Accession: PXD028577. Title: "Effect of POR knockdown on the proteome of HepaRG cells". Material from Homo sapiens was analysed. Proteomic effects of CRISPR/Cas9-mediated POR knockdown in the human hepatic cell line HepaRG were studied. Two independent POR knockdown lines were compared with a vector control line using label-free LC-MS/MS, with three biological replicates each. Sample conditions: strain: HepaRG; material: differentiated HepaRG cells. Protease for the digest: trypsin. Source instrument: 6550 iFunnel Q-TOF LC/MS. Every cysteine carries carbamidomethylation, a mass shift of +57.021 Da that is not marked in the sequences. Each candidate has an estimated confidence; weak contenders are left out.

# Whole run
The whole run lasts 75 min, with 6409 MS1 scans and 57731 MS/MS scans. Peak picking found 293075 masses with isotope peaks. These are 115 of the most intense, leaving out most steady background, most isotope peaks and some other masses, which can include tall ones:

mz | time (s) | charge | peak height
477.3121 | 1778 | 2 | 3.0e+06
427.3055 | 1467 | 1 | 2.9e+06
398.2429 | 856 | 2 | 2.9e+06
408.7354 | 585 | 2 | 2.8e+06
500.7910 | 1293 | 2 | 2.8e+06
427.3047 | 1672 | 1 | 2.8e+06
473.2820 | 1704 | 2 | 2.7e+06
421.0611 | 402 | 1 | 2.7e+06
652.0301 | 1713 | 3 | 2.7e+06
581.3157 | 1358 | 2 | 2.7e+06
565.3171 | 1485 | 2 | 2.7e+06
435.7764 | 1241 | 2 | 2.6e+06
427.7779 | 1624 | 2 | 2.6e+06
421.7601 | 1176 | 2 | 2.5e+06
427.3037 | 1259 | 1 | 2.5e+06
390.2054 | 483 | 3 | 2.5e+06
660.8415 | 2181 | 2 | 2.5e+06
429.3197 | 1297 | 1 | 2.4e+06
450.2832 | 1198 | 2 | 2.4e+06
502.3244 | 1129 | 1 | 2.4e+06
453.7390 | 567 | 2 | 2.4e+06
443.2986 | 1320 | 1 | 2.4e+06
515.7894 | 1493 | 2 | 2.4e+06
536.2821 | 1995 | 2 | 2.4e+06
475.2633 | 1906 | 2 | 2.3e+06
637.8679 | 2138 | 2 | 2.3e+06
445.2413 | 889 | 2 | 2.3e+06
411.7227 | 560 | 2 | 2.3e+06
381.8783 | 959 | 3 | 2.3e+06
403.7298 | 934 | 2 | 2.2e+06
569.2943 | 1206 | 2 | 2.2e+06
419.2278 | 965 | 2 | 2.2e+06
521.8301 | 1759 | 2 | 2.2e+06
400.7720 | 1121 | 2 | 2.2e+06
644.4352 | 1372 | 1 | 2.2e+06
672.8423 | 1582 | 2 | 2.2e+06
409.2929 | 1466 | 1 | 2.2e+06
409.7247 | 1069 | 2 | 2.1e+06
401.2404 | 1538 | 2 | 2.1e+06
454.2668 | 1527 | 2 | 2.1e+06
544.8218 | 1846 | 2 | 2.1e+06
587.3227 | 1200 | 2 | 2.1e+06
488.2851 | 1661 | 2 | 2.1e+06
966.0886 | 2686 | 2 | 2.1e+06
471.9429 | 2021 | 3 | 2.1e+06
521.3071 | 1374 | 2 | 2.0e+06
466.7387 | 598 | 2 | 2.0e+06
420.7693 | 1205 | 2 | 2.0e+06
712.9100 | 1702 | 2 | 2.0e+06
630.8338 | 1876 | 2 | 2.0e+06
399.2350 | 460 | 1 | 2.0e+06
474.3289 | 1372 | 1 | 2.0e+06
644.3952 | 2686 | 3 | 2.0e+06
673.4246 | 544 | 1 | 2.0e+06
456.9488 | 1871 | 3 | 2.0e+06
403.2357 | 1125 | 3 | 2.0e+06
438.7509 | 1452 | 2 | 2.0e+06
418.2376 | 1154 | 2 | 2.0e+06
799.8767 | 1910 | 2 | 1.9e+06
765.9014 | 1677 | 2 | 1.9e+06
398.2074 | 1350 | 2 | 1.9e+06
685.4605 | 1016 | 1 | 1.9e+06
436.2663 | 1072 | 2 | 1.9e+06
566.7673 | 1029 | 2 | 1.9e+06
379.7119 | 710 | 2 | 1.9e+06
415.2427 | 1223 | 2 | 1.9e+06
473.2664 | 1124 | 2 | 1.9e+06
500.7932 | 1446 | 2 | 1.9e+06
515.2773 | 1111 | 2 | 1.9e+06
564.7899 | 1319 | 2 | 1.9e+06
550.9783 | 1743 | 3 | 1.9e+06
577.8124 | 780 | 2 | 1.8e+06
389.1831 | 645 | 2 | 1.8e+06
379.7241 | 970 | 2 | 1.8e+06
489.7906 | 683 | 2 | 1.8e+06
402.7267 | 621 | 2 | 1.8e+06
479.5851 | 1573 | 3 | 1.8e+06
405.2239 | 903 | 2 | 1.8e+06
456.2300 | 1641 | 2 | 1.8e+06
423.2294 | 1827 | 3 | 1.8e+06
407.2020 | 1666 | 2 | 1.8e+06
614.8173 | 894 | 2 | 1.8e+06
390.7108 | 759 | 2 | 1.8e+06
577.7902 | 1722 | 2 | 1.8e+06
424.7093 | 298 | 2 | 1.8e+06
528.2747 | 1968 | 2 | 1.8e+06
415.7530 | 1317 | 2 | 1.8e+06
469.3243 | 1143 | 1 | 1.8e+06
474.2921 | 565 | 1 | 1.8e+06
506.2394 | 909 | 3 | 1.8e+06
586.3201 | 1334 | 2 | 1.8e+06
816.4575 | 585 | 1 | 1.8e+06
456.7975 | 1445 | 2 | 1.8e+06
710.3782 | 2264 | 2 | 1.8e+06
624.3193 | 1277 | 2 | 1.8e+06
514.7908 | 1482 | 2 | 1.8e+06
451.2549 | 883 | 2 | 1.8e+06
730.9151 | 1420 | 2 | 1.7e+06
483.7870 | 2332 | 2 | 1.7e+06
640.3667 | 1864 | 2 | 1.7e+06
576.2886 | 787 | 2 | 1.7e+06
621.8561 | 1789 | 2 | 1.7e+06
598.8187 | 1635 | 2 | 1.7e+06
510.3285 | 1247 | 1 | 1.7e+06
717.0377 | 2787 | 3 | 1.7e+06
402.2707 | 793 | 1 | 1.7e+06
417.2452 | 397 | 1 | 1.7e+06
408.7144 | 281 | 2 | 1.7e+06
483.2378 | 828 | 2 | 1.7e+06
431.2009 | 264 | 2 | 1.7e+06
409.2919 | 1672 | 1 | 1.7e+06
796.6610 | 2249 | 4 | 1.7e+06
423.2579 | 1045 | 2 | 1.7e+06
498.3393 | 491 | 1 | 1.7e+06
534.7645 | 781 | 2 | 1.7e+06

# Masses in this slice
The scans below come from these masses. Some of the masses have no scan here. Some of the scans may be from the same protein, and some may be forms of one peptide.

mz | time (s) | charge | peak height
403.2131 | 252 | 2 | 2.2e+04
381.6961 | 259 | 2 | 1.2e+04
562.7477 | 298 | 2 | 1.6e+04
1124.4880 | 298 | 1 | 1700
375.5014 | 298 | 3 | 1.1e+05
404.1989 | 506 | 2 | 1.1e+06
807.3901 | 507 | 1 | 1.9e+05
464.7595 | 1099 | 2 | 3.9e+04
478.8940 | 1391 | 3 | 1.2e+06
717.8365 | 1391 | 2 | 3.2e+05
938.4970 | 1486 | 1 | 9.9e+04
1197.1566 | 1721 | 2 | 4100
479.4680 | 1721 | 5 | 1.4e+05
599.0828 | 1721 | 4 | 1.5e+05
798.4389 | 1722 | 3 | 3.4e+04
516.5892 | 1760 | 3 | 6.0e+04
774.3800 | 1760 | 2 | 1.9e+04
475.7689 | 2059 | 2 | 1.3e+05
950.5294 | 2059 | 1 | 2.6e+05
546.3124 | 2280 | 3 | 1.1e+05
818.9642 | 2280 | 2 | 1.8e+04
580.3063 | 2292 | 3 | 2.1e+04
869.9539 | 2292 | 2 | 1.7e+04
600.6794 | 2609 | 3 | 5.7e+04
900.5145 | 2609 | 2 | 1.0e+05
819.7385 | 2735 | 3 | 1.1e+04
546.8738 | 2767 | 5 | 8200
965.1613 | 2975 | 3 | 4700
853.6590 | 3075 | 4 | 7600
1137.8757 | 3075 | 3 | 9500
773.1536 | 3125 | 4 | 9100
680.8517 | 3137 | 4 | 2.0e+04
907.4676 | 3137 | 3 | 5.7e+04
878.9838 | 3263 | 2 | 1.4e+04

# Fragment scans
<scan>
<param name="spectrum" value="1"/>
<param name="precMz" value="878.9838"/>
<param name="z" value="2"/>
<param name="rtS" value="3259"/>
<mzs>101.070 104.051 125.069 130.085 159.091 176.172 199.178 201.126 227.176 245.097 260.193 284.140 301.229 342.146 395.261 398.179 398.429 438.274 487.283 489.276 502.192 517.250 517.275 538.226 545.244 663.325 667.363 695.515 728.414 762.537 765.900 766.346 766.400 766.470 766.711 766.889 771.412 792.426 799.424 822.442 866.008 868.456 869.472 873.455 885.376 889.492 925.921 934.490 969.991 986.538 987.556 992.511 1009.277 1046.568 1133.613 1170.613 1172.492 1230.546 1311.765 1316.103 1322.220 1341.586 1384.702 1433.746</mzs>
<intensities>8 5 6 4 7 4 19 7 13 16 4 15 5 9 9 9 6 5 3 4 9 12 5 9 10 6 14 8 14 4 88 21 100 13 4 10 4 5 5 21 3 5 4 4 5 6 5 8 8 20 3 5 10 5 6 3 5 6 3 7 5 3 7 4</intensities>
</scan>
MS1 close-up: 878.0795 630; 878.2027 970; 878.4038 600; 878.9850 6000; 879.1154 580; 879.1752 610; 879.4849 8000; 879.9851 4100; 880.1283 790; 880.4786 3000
Possible peptides:
1) IIPWNFPLLMQAWK (0.99)
Source protein: Aldehyde dehydrogenase, mitochondrial (ALDH2, P05091)
Peak labels: 766.400 -> y12 2+ M+1; 765.900 -> y12 2+; 822.442 -> y13 2+; 986.538 -> y8; 199.178 -> a2; 227.176 -> b2; 545.244 -> int(PWNF); 398.179 -> int(PWN); 101.070 -> immonium Q; 159.091 -> immonium W; 1133.613 -> y9; 889.492 -> y7; 663.325 -> y5; 104.051 -> immonium M; 868.456 -> b7; 130.085 -> y1-NH3; 771.412 -> b6; 1433.746 -> y11

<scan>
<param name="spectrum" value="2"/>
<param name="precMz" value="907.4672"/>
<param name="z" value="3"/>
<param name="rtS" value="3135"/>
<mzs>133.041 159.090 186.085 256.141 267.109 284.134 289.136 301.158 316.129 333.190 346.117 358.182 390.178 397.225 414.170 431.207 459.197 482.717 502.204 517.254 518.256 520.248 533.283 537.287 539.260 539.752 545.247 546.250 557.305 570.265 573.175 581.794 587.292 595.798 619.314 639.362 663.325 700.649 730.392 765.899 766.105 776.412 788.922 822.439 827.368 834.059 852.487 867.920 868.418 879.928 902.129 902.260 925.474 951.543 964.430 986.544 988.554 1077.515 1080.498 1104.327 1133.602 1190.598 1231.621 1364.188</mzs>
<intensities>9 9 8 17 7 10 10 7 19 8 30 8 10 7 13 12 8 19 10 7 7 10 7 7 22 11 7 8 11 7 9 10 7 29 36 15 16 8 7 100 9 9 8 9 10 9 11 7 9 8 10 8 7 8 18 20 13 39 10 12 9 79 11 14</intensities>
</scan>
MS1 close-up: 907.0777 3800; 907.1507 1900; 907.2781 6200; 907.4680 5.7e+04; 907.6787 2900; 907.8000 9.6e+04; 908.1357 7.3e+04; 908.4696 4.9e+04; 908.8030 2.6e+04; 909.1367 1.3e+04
Compared with scan 1, the neutral mass is about 963.43 Da heavier. Shared peaks include that scan's y5, y8, y9, y12 2+ and y13 2+. Shifted by that mass: scan 1's b2 to 1190.598 (b11 here).
Possible peptides:
1) HEPVGVCGQIIPWNFPLLMQAWK (0.99)
Source protein: Aldehyde dehydrogenase, mitochondrial (ALDH2, P05091)
Peak labels: 765.899 -> y12 2+; 1190.598 -> b11; 1077.515 -> b10; 619.314 -> b6; 346.117 -> int(CGQ); 595.798 -> b11 2+; 539.260 -> b10 2+; 986.544 -> y8; 482.717 -> b9 2+; 964.430 -> b9; 663.325 -> y5; 390.178 -> b7 2+; 520.248 -> b5; 868.418 -> b15 2+ M+1; 159.090 -> immonium W; 133.041 -> immonium C(cam); 822.439 -> y13 2+; 776.412 -> y6; 1133.602 -> y9; 333.190 -> y2; 186.085 -> int(GQ); 459.197 -> int(CGQI); 545.247 -> int(PWNF); 301.158 -> b6-H2O 2+; 587.292 -> b11-NH3 2+; 867.920 -> b15 2+; 570.265 -> int(PVGVCG); 267.109 -> b2

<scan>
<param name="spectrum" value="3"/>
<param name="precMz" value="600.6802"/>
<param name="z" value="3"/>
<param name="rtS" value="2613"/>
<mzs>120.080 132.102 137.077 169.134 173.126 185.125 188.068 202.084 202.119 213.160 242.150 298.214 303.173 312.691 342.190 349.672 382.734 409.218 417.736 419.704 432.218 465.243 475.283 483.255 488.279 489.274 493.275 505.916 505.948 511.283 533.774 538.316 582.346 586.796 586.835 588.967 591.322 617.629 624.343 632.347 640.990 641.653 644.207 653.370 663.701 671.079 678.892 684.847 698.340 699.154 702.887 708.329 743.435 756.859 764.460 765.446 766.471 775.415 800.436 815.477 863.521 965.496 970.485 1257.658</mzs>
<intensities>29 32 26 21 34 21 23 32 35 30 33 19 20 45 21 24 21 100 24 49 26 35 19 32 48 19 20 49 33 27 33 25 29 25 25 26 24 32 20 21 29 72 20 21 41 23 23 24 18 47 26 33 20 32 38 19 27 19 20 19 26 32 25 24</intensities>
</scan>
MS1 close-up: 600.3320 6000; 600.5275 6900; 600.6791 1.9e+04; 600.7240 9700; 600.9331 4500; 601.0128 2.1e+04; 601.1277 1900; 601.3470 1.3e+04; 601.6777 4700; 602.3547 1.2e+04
Possible peptides:
1) ALLVEPVINSYLLAER (0.90)
Source protein: Protein-glutamine gamma-glutamyltransferase 2 (TGM2, P21980)
Peak labels: 488.279 -> y4; 965.496 -> y8; 483.255 -> y8 2+; 1257.658 -> y11-NH3; 185.125 -> b2; 298.214 -> b3

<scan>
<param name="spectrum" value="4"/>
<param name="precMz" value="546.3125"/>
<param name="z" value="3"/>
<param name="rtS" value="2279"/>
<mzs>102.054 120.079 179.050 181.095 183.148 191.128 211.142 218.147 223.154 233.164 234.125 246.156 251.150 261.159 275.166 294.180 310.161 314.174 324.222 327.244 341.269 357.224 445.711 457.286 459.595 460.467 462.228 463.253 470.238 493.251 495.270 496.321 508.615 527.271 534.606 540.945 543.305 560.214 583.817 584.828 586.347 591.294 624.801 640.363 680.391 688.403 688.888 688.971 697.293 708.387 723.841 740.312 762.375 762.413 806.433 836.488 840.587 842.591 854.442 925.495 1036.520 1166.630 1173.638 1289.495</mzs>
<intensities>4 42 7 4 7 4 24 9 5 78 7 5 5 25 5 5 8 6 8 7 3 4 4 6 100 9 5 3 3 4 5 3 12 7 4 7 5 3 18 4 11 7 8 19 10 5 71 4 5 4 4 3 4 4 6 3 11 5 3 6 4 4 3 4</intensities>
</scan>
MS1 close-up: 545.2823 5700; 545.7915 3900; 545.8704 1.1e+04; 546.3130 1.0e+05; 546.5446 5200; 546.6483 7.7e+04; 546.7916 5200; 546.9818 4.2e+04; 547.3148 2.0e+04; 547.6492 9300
Possible peptides:
1) LFPLIQAMHPTLAGK (0.99)
Source protein: Polyadenylate-binding protein 1 (PABPC1, P11940) (or a close relative)
Peak labels: 459.595 -> y13 3+; 233.164 -> a2; 688.888 -> y13 2+; 120.079 -> immonium F; 261.159 -> b2; 211.142 -> int(PL); 640.363 -> y12 2+; 583.817 -> y11 2+; 508.615 -> y14 3+; 586.347 -> y6; 183.148 -> int(PL-CO); 527.271 -> y10 2+; 925.495 -> y9; 275.166 -> y3; 1166.630 -> y11; 762.413 -> y14 2+; 1036.520 -> y10-NH3; 708.387 -> b13-H2O 2+; 854.442 -> y8; 463.253 -> y9 2+

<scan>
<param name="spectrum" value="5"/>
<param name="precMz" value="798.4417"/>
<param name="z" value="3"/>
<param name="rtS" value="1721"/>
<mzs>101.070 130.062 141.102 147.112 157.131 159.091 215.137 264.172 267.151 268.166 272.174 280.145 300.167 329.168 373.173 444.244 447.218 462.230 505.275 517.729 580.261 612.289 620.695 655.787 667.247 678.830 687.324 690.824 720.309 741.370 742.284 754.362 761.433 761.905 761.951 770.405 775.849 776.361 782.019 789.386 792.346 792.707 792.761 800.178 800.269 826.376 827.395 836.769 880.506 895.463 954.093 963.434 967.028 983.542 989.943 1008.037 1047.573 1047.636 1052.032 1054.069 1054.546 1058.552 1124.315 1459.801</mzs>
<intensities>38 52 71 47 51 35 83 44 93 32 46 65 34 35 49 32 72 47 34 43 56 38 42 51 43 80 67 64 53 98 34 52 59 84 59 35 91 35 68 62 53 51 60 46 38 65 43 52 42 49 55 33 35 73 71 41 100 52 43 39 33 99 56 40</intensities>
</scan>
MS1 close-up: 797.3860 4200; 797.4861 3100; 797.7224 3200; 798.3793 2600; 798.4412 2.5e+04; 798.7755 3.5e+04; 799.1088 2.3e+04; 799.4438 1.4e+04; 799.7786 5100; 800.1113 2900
Possible peptides:
1) LWSTFHRPELVRPALENSLK (0.60)
Source protein: Aldo-keto reductase family 1 member C3 (AKR1C3, P42330), if the peptide is right
Peak labels: 1047.573 -> y18 2+; 1058.552 -> b18-H2O 2+; 761.905 -> b12 2+; 792.761 -> precursor-NH3 3+; 754.362 -> b6-H2O; 147.112 -> y1; 272.174 -> a2; 159.091 -> immonium W; 967.028 -> b16 2+; 300.167 -> b2; 444.244 -> y4-NH3

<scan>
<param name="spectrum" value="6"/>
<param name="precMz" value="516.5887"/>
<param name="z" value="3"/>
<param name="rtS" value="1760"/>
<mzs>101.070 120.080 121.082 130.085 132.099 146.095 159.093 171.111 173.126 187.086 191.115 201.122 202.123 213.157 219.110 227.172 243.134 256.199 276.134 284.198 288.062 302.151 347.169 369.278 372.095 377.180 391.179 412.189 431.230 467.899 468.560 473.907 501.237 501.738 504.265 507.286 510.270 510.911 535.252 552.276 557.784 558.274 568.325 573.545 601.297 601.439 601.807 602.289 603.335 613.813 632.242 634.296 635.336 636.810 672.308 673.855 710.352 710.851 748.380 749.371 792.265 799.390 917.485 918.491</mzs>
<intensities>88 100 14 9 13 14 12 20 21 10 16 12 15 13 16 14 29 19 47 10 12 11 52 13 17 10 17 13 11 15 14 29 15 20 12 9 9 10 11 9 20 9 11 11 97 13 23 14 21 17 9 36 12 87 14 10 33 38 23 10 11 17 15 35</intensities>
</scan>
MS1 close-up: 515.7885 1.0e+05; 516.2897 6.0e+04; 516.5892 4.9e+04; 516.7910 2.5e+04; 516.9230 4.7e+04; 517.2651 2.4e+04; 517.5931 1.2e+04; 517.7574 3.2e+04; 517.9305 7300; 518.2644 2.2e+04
Possible peptides:
1) GAFASLSELHCDKL (0.99)
Source protein: Hemoglobin fetal subunit beta (P02081, Bos taurus) (or a close relative), a common contaminant
Peak labels: 120.080 -> immonium F; 601.297 -> y10 2+; 101.070 -> a2; 636.810 -> y11 2+; 347.169 -> b4; 276.134 -> b3; 710.851 -> y12 2+ M+1; 710.352 -> y12 2+; 243.134 -> int(EL); 173.126 -> int(SL-CO); 557.784 -> y9 2+; 219.110 -> int(AF); 191.115 -> int(AF-CO); 501.237 -> y8 2+; 672.308 -> y5; 121.082 -> immonium F M+1; 132.099 -> y1; 201.122 -> int(SL); 535.252 -> y4; 377.180 -> int(AFAS); 510.911 -> precursor-NH3 3+

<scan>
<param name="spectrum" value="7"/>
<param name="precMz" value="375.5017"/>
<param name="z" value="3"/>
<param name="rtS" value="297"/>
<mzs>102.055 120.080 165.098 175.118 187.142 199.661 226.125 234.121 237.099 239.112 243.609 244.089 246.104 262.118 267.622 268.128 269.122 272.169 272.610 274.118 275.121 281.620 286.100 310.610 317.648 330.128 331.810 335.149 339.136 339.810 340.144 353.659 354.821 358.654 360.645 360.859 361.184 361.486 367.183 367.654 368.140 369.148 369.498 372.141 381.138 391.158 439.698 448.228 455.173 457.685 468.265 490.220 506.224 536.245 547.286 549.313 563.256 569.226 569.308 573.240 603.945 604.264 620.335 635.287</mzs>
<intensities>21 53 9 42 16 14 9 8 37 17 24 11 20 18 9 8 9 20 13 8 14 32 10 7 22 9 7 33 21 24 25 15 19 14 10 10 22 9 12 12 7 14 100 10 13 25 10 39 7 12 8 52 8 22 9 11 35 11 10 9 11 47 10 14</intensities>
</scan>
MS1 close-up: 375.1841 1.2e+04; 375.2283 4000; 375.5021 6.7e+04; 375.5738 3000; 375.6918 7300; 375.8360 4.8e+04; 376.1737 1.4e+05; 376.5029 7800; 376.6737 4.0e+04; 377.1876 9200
Possible peptides:
1) DHHTADLCR (0.99)
Source protein: Protein-glutamine gamma-glutamyltransferase 2 (TGM2, P21980)
Peak labels: 369.498 -> precursor-H2O 3+; 175.118 -> y1; 448.228 -> y3; 237.099 -> b4-H2O 2+; 563.256 -> y4; 335.149 -> y2; 281.620 -> b5 2+; 317.648 -> y5 2+; 339.136 -> b6 2+; 246.104 -> b4 2+; 272.610 -> b5-H2O 2+; 372.141 -> b3-H2O; 330.128 -> b6-H2O 2+

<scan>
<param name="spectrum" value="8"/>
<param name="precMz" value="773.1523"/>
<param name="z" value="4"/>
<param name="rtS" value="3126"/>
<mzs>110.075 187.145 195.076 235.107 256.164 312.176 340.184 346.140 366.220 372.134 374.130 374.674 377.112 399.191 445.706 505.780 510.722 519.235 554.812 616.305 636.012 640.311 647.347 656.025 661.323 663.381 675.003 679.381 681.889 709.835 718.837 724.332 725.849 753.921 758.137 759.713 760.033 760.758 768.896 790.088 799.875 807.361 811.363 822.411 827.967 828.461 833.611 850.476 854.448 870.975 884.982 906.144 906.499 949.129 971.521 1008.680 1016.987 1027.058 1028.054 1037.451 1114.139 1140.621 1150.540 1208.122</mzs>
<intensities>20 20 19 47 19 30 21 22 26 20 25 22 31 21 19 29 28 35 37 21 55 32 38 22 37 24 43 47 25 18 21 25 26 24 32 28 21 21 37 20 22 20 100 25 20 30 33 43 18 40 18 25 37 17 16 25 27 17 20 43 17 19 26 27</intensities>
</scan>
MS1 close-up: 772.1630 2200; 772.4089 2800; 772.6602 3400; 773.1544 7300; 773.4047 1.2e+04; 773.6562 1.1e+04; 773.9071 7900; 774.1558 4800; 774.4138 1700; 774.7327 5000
Possible peptides:
1) RFGSEFSPELQASFQK(carb)VVTGVANALAHR (0.30)
Source protein: Hemoglobin fetal subunit beta (P02081, Bos taurus) (or a close relative), a common contaminant, if the peptide is right
Peak labels: 811.363 -> b7; 1037.451 -> b9; 870.975 -> y16 2+; 647.347 -> y18 3+; 768.896 -> precursor-NH3 4+; 906.499 -> y17 2+; 661.323 -> b17 3+; 554.812 -> y11 2+; 519.235 -> b9 2+; 312.176 -> y2; 510.722 -> b9-NH3 2+; 1150.540 -> b10; 724.332 -> b6; 753.921 -> y14 2+; 340.184 -> int(PEL); 718.837 -> b13 2+; 256.164 -> int(ALA); 445.706 -> b8-H2O 2+; 709.835 -> b13-H2O 2+; 1027.058 -> y19 2+

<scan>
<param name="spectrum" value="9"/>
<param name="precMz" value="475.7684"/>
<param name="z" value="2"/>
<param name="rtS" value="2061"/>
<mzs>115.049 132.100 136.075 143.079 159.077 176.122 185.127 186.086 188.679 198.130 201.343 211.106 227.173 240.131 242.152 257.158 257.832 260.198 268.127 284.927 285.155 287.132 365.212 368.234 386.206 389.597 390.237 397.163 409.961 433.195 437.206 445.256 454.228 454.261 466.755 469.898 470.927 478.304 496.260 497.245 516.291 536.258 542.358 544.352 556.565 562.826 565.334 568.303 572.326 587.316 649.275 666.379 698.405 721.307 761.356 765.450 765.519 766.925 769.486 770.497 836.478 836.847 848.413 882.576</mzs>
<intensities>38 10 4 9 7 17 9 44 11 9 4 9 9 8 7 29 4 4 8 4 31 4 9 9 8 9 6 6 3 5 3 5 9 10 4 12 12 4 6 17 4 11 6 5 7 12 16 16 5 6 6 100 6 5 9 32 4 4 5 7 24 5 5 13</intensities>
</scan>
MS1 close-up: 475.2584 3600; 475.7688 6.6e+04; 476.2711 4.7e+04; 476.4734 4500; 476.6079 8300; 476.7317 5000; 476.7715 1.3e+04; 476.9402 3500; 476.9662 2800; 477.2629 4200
Possible peptides:
1) (carb)-AAVTSLFAK (0.85)
Source protein: Hemoglobin fetal subunit beta (P02081, Bos taurus) (or a close relative), a common contaminant
Peak labels: 666.379 -> y6; 186.086 -> b2; 115.049 -> b1; 765.450 -> y7; 285.155 -> b3; 257.158 -> a3; 836.478 -> y8; 565.334 -> y5; 568.303 -> b6-H2O; 365.212 -> y3; 386.206 -> b4; 478.304 -> y4; 466.755 -> precursor-H2O 2+

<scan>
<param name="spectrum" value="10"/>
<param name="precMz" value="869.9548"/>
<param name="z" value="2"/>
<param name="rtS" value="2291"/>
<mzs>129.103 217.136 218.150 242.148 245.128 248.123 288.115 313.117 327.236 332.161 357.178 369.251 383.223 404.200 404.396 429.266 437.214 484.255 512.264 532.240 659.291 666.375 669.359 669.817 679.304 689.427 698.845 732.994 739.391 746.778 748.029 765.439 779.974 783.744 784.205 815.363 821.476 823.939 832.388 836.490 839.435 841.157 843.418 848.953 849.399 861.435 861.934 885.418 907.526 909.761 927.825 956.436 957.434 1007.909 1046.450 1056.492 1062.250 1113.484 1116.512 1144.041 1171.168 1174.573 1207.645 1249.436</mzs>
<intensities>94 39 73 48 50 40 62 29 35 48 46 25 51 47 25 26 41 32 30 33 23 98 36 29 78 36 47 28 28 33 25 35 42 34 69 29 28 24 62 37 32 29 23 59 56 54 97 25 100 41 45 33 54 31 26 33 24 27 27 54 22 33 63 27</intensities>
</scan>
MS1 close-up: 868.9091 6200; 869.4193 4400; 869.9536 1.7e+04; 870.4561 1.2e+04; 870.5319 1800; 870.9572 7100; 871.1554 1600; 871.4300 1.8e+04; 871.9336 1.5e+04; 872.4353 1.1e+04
Relative to scan 9, the neutral mass is about 788.37 Da heavier. The peaks in common include scan 9's y6, y7 and y8. Shifted by that mass: that scan's b4 to 1174.573 (b11 here).
Possible peptides:
1) MLSAEEK(carb)AAVTSLFAK (0.90)
Source protein: Hemoglobin fetal subunit beta (P02081, Bos taurus) (or a close relative), a common contaminant
Peak labels: 907.526 -> y9; 666.375 -> y6; 861.934 -> precursor-NH3 2+ M+1; 129.103 -> y1-H2O; 218.150 -> y2; 1207.645 -> y11; 832.388 -> b7; 288.115 -> int(SAE); 861.435 -> precursor-NH3 2+; 957.434 -> b9-NH3; 245.128 -> b2; 332.161 -> b3; 242.148 -> int(AAV); 217.136 -> a2; 836.490 -> y8; 765.439 -> y7; 956.436 -> b9-H2O; 532.240 -> b5; 1174.573 -> b11; 1056.492 -> b10-NH3; 815.363 -> b7-NH3; 739.391 -> y14-NH3 2+; 885.418 -> b8-H2O

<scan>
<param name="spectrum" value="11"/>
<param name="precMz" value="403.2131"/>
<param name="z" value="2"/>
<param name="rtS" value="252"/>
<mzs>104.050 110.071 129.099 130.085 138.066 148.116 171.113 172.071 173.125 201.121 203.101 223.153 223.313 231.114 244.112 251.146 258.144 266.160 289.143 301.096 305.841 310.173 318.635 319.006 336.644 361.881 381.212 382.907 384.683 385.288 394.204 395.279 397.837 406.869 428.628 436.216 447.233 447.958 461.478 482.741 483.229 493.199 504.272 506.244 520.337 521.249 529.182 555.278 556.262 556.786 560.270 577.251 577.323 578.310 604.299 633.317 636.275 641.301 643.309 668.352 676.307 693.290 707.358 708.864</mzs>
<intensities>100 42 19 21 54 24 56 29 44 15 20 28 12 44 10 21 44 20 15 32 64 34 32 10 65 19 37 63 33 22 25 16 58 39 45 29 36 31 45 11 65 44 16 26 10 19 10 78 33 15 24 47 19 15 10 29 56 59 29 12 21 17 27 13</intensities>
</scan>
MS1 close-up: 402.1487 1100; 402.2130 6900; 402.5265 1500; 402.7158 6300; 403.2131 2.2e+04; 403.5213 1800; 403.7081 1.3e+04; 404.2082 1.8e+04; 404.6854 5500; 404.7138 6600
Possible peptides:
1) HITGSYK (0.90)
Source protein: Lysine--tRNA ligase (KARS1, Q15046)
Peak labels: 555.278 -> y5; 641.301 -> b6-H2O; 110.071 -> immonium H; 310.173 -> y2; 436.216 -> y4-H2O; 223.153 -> a2; 394.204 -> precursor-H2O 2+; 251.146 -> b2; 130.085 -> y1-NH3; 668.352 -> y6

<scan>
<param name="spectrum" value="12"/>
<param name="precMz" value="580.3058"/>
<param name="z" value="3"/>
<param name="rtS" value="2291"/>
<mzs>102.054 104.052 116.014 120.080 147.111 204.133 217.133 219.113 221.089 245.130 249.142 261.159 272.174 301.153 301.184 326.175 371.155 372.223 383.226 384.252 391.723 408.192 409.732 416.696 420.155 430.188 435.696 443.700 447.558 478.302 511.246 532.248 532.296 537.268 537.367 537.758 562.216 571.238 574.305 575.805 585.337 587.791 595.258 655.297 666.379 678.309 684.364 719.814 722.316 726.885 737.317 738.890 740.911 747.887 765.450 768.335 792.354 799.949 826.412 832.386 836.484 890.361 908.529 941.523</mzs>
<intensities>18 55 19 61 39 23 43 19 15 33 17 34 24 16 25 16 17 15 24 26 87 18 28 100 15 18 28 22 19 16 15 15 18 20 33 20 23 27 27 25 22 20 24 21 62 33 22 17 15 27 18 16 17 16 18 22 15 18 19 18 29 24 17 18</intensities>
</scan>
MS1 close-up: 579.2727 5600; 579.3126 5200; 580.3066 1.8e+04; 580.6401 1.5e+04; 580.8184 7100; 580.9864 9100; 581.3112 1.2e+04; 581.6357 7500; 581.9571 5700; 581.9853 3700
The same neutral mass as scan 10, in a different charge state and at about the same time. The peaks in common include that scan's b2, b5, b7, y6, y7 and y8.
Possible peptides:
1) MLSAEEK(carb)AAVTSLFAK (0.85)
Source protein: Hemoglobin fetal subunit beta (P02081, Bos taurus) (or a close relative), a common contaminant
Peak labels: 416.696 -> b7 2+; 666.379 -> y6; 120.080 -> immonium F; 104.052 -> immonium M; 217.133 -> a2; 147.111 -> y1; 245.130 -> b2; 836.484 -> y8; 574.305 -> precursor-H2O 3+; 383.226 -> y7 2+; 443.700 -> b8-NH3 2+; 537.268 -> b10 2+; 587.791 -> b11 2+; 765.450 -> y7; 832.386 -> b7; 102.054 -> immonium E; 747.887 -> y14 2+; 478.302 -> y4; 738.890 -> y14-H2O 2+; 532.248 -> b5

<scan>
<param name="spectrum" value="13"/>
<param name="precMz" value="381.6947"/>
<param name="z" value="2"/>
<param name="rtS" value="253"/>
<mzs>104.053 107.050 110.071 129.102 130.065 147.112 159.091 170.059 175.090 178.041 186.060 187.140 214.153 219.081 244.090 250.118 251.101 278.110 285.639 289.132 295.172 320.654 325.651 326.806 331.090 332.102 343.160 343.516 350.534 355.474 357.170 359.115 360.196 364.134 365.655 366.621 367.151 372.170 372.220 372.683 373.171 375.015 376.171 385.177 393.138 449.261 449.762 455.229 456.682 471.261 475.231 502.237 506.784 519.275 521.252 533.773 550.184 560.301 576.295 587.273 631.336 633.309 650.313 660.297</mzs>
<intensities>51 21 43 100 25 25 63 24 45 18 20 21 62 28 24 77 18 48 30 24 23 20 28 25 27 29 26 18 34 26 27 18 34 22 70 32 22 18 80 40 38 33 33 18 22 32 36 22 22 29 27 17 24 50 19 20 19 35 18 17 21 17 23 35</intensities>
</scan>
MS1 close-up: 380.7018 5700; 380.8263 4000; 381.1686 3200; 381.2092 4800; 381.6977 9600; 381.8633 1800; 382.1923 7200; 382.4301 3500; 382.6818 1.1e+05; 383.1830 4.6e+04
Possible peptides:
1) MATSPQK (0.60)
Source protein: Alpha-parvin (PARVA, Q9NVD7), if the peptide is right
Peak labels: 129.102 -> y1-H2O; 372.220 -> y3; 104.053 -> immonium M; 175.090 -> a2; 372.683 -> precursor-H2O 2+; 560.301 -> y5; 147.112 -> y1; 631.336 -> y6

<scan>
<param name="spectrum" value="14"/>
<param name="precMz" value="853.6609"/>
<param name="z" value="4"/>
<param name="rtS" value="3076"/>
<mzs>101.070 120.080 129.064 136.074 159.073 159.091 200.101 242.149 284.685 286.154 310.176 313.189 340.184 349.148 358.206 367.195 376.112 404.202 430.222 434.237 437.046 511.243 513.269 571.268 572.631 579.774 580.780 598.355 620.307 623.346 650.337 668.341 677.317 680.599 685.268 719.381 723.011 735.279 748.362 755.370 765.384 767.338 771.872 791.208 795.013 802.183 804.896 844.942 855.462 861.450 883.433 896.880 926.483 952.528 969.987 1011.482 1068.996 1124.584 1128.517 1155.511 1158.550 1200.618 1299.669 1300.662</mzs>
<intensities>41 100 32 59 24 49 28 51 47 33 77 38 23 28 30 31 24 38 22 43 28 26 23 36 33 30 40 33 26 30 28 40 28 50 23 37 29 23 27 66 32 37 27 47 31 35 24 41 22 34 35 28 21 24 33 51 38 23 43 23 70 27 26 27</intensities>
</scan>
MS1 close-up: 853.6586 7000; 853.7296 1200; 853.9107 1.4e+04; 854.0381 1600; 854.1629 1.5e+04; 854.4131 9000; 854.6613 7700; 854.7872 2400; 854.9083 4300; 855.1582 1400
Possible peptides:
1) ANYLSQALQAGTVWVNCYDVFGAQSPFGGYK (0.90)
Source protein: Aldehyde dehydrogenase, mitochondrial (ALDH2, P05091)
Peak labels: 120.080 -> immonium F; 310.176 -> y2; 1158.550 -> y11; 755.370 -> y7; 136.074 -> immonium Y; 1011.482 -> y10; 159.091 -> immonium W; 101.070 -> immonium Q; 668.341 -> y6; 571.268 -> y11-NH3 2+; 883.433 -> y8; 861.450 -> b8; 367.195 -> y3; 579.774 -> y11 2+; 677.317 -> b6; 349.148 -> b3; 896.880 -> y16-NH3 2+; 1300.662 -> b13-NH3; 748.362 -> b7; 1200.618 -> b12-H2O; 620.307 -> y12-H2O 2+; 1299.669 -> b13-H2O

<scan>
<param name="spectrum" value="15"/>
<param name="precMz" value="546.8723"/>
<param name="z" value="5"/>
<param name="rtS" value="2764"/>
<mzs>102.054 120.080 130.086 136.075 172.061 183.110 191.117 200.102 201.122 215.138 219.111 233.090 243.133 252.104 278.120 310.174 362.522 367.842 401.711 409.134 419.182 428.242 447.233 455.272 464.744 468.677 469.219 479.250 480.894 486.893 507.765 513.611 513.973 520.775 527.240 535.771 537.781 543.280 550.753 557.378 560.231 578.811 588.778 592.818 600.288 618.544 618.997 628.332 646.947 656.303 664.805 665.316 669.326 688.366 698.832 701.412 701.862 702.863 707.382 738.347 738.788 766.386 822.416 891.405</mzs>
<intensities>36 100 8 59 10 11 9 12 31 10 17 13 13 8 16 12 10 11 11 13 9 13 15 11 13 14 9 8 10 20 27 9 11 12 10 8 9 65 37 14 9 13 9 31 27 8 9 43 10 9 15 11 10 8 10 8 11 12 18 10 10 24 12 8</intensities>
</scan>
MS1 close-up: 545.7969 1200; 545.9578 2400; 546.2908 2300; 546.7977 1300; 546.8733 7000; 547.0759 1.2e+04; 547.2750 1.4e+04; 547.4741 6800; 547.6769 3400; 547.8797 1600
Possible peptides:
1) LELVHHGPMAVAFEVYDDFLHYK (0.99)
Source protein: Dipeptidyl peptidase 1 (CTSC, P53634)
Peak labels: 120.080 -> immonium F; 543.280 -> b10 2+; 136.075 -> immonium Y; 628.332 -> b12 2+; 550.753 -> y8 2+; 102.054 -> immonium E; 592.818 -> b11 2+; 507.765 -> b9 2+; 600.288 -> y9 2+; 766.386 -> b14 2+; 707.382 -> y5; 219.111 -> int(AF); 447.233 -> y3; 664.805 -> y10 2+; 243.133 -> b2; 310.174 -> y2; 822.416 -> y6; 701.862 -> b13 2+; 362.522 -> b10 3+; 738.347 -> y11 2+; 215.138 -> a2; 191.117 -> int(AF-CO); 469.219 -> y7 2+; 656.303 -> y10-NH3 2+; 130.086 -> y1-NH3

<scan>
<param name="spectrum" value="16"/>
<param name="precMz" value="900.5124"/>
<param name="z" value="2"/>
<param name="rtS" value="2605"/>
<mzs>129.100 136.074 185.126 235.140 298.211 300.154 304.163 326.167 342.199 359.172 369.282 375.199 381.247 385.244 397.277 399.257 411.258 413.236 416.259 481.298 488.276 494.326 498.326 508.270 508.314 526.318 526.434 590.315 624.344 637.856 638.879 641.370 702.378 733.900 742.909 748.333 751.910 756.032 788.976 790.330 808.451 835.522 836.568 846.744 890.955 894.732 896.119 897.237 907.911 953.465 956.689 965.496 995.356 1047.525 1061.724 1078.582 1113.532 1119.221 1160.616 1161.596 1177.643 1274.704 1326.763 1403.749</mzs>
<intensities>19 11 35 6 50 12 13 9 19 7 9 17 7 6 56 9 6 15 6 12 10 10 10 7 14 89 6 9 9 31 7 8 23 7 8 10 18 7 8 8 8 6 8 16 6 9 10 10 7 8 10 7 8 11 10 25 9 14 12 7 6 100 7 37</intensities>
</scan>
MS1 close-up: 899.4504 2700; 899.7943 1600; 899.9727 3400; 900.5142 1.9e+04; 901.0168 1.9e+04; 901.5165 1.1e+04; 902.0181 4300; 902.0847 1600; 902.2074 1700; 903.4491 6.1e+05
The same neutral mass as scan 3, at another charge and at about the same time. The peaks in common include that scan's b2, b3, y4 and y8.
Possible peptides:
1) ALLVEPVINSYLLAER (0.99)
Source protein: Protein-glutamine gamma-glutamyltransferase 2 (TGM2, P21980)
Peak labels: 1274.704 -> y11; 526.318 -> b5; 397.277 -> b4; 298.211 -> b3; 1403.749 -> y12; 185.126 -> b2; 637.856 -> y11 2+; 1078.582 -> y9; 702.378 -> y12 2+; 342.199 -> int(LVE); 751.910 -> y13 2+; 375.199 -> y3; 508.314 -> b5-H2O; 304.163 -> y2; 1160.616 -> y10-NH3; 136.074 -> immonium Y; 498.326 -> a5; 488.276 -> y4; 369.282 -> a4; 326.167 -> int(VEP); 808.451 -> y14 2+; 742.909 -> y13-H2O 2+; 965.496 -> y8; 1177.643 -> y10; 835.522 -> b8

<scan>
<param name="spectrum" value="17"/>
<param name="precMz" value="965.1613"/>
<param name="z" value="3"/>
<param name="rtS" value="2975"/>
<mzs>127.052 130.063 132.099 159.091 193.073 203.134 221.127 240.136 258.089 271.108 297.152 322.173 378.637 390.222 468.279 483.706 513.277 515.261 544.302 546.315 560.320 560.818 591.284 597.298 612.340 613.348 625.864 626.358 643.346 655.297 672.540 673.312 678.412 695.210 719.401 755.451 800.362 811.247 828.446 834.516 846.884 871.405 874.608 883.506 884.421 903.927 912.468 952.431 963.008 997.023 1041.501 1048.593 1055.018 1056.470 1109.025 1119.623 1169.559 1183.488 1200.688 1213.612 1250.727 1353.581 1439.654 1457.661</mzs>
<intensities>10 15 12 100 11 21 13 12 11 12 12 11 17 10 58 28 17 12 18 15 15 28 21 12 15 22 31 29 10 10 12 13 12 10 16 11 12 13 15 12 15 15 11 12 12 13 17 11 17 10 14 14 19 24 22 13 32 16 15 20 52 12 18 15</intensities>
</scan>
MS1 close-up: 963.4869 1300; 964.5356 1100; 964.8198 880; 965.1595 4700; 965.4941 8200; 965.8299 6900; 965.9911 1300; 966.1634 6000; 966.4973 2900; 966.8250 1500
Possible peptides:
1) LPEEWSQWLGGSSWPGYVRPLPPAAI (0.90)
Source protein: Heat shock protein beta-1 (HSPB1, P04792)
Peak labels: 159.091 -> immonium W; 468.279 -> y5; 1250.727 -> y12; 1169.559 -> b9; 625.864 -> y12 2+; 1056.470 -> b8; 203.134 -> y2; 1213.612 -> b21 2+; 1439.654 -> b13-H2O; 1457.661 -> b13; 678.412 -> y7; 834.516 -> y8; 515.261 -> int(SQWL); 1353.581 -> b12-NH3; 132.099 -> y1; 322.173 -> b3-H2O; 655.297 -> b5

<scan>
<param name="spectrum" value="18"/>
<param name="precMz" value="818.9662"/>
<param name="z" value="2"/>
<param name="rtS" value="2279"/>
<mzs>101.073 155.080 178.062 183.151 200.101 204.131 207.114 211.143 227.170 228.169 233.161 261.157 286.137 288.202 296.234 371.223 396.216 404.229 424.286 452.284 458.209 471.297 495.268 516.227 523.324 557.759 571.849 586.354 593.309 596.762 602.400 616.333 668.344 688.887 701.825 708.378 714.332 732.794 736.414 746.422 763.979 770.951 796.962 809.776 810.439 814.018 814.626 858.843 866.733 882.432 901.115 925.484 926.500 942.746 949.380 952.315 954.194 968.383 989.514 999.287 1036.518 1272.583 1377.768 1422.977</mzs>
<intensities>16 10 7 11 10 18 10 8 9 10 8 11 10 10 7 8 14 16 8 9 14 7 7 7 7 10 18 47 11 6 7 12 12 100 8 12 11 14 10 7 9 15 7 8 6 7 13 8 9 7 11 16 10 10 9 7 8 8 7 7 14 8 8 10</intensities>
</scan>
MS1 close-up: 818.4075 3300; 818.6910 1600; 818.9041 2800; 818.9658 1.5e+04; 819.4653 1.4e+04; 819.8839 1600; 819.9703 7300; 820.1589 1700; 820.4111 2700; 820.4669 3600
The same neutral mass as scan 4, at another charge and at about the same time. Shared peaks include scan 4's b2, y6, y9 and y13 2+.
Possible peptides:
1) LFPLIQAMHPTLAGK (0.90)
Source protein: Polyadenylate-binding protein 1 (PABPC1, P11940) (or a close relative)
Peak labels: 688.887 -> y13 2+; 586.354 -> y6; 204.131 -> y2; 925.484 -> y9; 1036.518 -> y10-NH3; 616.333 -> b11-H2O 2+; 261.157 -> b2; 452.284 -> int(PLIQ); 233.161 -> a2; 371.223 -> y4-NH3; 523.324 -> int(PLIQA); 471.297 -> b4; 810.439 -> precursor-NH3 2+

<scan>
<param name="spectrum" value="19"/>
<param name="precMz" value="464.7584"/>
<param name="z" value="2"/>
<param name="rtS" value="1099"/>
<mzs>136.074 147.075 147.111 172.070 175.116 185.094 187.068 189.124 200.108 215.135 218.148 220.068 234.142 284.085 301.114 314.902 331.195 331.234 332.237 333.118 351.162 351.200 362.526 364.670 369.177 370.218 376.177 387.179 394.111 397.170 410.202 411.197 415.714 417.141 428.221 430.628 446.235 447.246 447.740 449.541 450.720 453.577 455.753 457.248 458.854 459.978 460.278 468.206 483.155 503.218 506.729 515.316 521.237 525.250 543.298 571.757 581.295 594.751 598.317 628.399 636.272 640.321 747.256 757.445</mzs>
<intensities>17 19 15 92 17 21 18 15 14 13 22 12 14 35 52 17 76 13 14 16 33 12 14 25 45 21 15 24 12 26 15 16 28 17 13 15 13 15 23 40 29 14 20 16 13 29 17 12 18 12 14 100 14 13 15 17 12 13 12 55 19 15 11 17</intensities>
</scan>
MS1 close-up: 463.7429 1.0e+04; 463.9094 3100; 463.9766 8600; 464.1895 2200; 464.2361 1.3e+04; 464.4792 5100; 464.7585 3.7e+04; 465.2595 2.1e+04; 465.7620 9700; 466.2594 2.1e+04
Possible peptides: not identified

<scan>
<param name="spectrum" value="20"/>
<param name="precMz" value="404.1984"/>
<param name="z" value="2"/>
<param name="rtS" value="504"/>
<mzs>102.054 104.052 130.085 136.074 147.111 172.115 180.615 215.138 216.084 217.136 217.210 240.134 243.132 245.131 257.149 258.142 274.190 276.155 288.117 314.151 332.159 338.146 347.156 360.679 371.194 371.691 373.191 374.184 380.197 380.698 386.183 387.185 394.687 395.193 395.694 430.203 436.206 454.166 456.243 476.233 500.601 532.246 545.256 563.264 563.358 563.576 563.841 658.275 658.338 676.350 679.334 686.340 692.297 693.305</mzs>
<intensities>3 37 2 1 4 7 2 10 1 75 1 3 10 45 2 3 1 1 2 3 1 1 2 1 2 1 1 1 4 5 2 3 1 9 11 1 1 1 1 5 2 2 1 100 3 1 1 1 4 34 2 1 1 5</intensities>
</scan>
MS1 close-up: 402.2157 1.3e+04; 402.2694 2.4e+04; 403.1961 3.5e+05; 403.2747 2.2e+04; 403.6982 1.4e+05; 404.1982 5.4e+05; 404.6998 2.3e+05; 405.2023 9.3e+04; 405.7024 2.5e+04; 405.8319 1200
Compared with scan 10, the neutral mass is about 931.51 Da lighter. The peaks in common include scan 10's b2, b3 and b5.
Possible peptides:
1) MLSAEEK (0.98)
Source protein: Hemoglobin fetal subunit beta (P02081, Bos taurus) (or a close relative), a common contaminant
Peak labels: 563.264 -> y5; 217.136 -> a2; 245.131 -> b2; 104.052 -> immonium M; 676.350 -> y6; 395.193 -> precursor-H2O 2+; 476.233 -> y4; 147.111 -> y1; 658.338 -> y6-H2O; 314.151 -> b3-H2O; 258.142 -> y2-H2O; 387.185 -> y3-H2O; 102.054 -> immonium E; 532.246 -> b5; 288.117 -> int(SAE); 130.085 -> y1-NH3; 332.159 -> b3; 276.155 -> y2; 545.256 -> y5-H2O

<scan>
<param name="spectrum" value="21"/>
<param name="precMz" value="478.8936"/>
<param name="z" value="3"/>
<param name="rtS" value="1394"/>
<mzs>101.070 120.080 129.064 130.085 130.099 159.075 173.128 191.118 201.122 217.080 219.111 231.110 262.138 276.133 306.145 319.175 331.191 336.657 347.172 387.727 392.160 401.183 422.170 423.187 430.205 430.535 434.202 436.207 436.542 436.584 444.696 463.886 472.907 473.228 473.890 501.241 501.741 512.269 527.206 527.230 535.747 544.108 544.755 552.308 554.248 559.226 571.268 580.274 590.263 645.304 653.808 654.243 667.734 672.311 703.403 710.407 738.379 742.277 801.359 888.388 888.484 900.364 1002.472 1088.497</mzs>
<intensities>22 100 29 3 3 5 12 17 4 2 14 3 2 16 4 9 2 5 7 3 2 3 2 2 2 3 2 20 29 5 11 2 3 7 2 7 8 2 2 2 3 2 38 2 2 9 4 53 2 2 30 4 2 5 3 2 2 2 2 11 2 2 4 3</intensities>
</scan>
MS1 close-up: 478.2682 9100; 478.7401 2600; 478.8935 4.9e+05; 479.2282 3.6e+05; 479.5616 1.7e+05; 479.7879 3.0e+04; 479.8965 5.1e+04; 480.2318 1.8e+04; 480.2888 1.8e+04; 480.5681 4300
Against scan 6, the neutral mass is about 113.09 Da lighter. Recurring here: that scan's b3 and b4. Shifted by that mass, divided by the ion's charge: that scan's y4 to 422.170 (y3 here), y5 to 559.226 (y4 here), y8 2+ to 444.696 (y7 2+ here), y9 2+ to 501.241 (y8 2+ here), y10 2+ to 544.755 (y9 2+ here).
Possible peptides:
1) GAFASLSELHCDK (0.99)
Source protein: Hemoglobin fetal subunit beta (P02081, Bos taurus) (or a close relative), a common contaminant
Peak labels: 120.080 -> immonium F; 580.274 -> y10 2+; 544.755 -> y9 2+; 653.808 -> y11 2+; 129.064 -> b2; 436.542 -> y11 3+ M+1; 101.070 -> a2; 436.207 -> y11 3+; 191.118 -> int(AF-CO); 276.133 -> b3; 219.111 -> int(AF); 173.128 -> int(SL-CO); 444.696 -> y7 2+; 888.388 -> y7; 319.175 -> a4; 559.226 -> y4; 501.741 -> y8 2+ M+1; 347.172 -> b4; 473.228 -> precursor-NH3 3+; 501.241 -> y8 2+; 336.657 -> y5 2+; 672.311 -> y5; 159.075 -> int(AS); 571.268 -> y10-H2O 2+; 201.122 -> int(SL); 306.145 -> int(FAS); 1088.497 -> y9; 130.085 -> y1-NH3; 401.183 -> y6 2+; 535.747 -> y9-H2O 2+; 262.138 -> y2; 434.202 -> b5; 217.080 -> int(SE); 801.359 -> y6; 422.170 -> y3; 645.304 -> y11-NH3 2+

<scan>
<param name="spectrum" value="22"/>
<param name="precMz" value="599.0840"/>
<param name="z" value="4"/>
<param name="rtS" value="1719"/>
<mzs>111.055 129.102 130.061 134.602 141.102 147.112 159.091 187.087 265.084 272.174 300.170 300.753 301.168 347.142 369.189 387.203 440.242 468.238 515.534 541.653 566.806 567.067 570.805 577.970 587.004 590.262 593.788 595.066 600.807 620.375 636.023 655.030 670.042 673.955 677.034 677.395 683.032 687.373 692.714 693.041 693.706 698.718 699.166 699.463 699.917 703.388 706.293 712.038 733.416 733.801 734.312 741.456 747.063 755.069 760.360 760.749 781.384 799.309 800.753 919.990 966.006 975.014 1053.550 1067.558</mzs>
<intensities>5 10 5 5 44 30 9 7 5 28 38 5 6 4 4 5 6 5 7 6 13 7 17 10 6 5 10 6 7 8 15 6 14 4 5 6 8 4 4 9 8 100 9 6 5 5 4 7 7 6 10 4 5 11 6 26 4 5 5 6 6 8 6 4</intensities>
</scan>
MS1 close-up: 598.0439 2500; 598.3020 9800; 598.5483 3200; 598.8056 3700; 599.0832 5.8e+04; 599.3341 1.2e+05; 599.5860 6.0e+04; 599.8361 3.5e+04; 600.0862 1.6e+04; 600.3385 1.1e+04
Possible peptides:
1) LWSTFHRPELVRPALENSLK (0.99)
Source protein: Aldo-keto reductase family 1 member C3 (AKR1C3, P42330)
Peak labels: 698.718 -> y18 3+; 300.170 -> b2; 147.112 -> y1; 272.174 -> a2; 760.749 -> y19 3+; 570.805 -> y19 4+; 636.023 -> y16 3+; 129.102 -> y1-H2O; 159.091 -> immonium W; 683.032 -> b17 3+; 620.375 -> y11 2+; 712.038 -> b18 3+; 733.416 -> y13 2+; 587.004 -> y15 3+; 387.203 -> b3; 703.388 -> y6; 369.189 -> b3-H2O; 1067.558 -> b18 2+

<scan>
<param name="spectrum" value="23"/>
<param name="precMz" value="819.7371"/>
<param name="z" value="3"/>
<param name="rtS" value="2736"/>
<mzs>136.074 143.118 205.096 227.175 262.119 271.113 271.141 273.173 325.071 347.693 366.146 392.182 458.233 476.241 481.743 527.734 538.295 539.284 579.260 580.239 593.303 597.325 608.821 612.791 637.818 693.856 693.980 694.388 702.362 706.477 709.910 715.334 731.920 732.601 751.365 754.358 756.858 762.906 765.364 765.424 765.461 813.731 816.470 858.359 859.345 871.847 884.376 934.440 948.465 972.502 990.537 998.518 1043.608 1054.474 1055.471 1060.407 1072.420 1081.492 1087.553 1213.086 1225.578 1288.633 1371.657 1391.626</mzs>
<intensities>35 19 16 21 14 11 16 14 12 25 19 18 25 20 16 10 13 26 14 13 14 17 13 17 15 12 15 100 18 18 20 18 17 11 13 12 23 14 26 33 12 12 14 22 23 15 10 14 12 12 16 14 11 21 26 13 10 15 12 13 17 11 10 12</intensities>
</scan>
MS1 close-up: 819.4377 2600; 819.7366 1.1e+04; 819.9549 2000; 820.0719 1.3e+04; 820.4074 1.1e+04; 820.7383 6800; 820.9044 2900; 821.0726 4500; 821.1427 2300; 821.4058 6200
Possible peptides:
1) (carb)-LNDGHFMPVLGFGTYAPPEVPR (0.30)
Source protein: Aldo-keto reductase family 1 member C3 (AKR1C3, P42330) (or a close relative), if the peptide is right
Peak labels: 694.388 -> y6; 136.074 -> immonium Y; 765.424 -> y7; 765.364 -> b14 2+; 1055.471 -> b9 M+1; 347.693 -> y6 2+; 756.858 -> b14-NH3 2+; 858.359 -> b7; 1054.474 -> b9; 702.362 -> y13 2+; 597.325 -> y5; 612.791 -> b11 2+; 271.141 -> b2; 262.119 -> int(GFG); 580.239 -> b5; 693.856 -> y13-NH3 2+; 813.731 -> precursor-H2O 3+; 527.734 -> b9 2+; 1371.657 -> b12

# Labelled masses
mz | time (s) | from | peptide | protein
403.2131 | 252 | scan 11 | HITGSYK | KARS1
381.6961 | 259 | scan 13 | MATSPQK (uncertain) | PARVA, if the peptide is right
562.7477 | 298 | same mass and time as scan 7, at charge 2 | DHHTADLCR | TGM2
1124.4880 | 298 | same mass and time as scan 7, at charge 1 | DHHTADLCR | TGM2
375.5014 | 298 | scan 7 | DHHTADLCR | TGM2
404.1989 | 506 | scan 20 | MLSAEEK | Hemoglobin fetal subunit beta (P02081) of Bos taurus (or a close relative), a contaminant
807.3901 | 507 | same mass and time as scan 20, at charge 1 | MLSAEEK | Hemoglobin fetal subunit beta (P02081) of Bos taurus (or a close relative), a contaminant
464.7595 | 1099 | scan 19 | no label | -
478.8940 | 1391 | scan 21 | GAFASLSELHCDK | Hemoglobin fetal subunit beta (P02081) of Bos taurus (or a close relative), a contaminant
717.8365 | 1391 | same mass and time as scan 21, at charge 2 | GAFASLSELHCDK | Hemoglobin fetal subunit beta (P02081) of Bos taurus (or a close relative), a contaminant
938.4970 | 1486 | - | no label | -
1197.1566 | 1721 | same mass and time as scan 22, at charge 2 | LWSTFHRPELVRPALENSLK | AKR1C3
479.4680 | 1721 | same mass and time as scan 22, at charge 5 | LWSTFHRPELVRPALENSLK | AKR1C3
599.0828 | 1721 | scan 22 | LWSTFHRPELVRPALENSLK | AKR1C3
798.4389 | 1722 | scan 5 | LWSTFHRPELVRPALENSLK (uncertain) | AKR1C3, if the peptide is right
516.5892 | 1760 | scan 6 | GAFASLSELHCDKL | Hemoglobin fetal subunit beta (P02081) of Bos taurus (or a close relative), a contaminant
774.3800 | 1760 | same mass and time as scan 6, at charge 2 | GAFASLSELHCDKL | Hemoglobin fetal subunit beta (P02081) of Bos taurus (or a close relative), a contaminant
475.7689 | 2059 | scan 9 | (carb)-AAVTSLFAK | Hemoglobin fetal subunit beta (P02081) of Bos taurus (or a close relative), a contaminant
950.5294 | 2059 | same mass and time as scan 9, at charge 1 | (carb)-AAVTSLFAK | Hemoglobin fetal subunit beta (P02081) of Bos taurus (or a close relative), a contaminant
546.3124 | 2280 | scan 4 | LFPLIQAMHPTLAGK | PABPC1 (or a close relative)
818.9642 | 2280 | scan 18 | LFPLIQAMHPTLAGK | PABPC1 (or a close relative)
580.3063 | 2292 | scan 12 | MLSAEEK(carb)AAVTSLFAK | Hemoglobin fetal subunit beta (P02081) of Bos taurus (or a close relative), a contaminant
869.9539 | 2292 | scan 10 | MLSAEEK(carb)AAVTSLFAK | Hemoglobin fetal subunit beta (P02081) of Bos taurus (or a close relative), a contaminant
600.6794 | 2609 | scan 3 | ALLVEPVINSYLLAER | TGM2
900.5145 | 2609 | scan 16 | ALLVEPVINSYLLAER | TGM2
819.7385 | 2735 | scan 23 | (carb)-LNDGHFMPVLGFGTYAPPEVPR (only a guess) | AKR1C3 (or a close relative), if the peptide is right
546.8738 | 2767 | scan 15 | LELVHHGPMAVAFEVYDDFLHYK | CTSC
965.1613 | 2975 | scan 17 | LPEEWSQWLGGSSWPGYVRPLPPAAI | HSPB1
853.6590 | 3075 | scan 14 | ANYLSQALQAGTVWVNCYDVFGAQSPFGGYK | ALDH2
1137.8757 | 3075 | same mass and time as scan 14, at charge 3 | ANYLSQALQAGTVWVNCYDVFGAQSPFGGYK | ALDH2
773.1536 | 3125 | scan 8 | RFGSEFSPELQASFQK(carb)VVTGVANALAHR (only a guess) | Hemoglobin fetal subunit beta (P02081) of Bos taurus (or a close relative), a contaminant, if the peptide is right
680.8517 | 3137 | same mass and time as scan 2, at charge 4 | HEPVGVCGQIIPWNFPLLMQAWK | ALDH2
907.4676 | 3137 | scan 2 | HEPVGVCGQIIPWNFPLLMQAWK | ALDH2
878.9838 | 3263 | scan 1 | IIPWNFPLLMQAWK | ALDH2

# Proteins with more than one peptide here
- Scans 1, 2 and 14: 3 peptides of Aldehyde dehydrogenase, mitochondrial (ALDH2, P05091). These scans cover residues 173-195 and 456-486 of its 517 residues.
- Scans 3, 7 and 16: 2 peptides of Protein-glutamine gamma-glutamyltransferase 2 (TGM2, P21980). These scans cover residues 20-28 and 565-580 of its 687 residues.
- Scans 6, 9, 10, 12, 20 and 21: 5 peptides of Hemoglobin fetal subunit beta (P02081, Bos taurus), a common contaminant. These scans cover residues 1-16 and 82-95 of its 145 residues. Scan 8 may belong here too.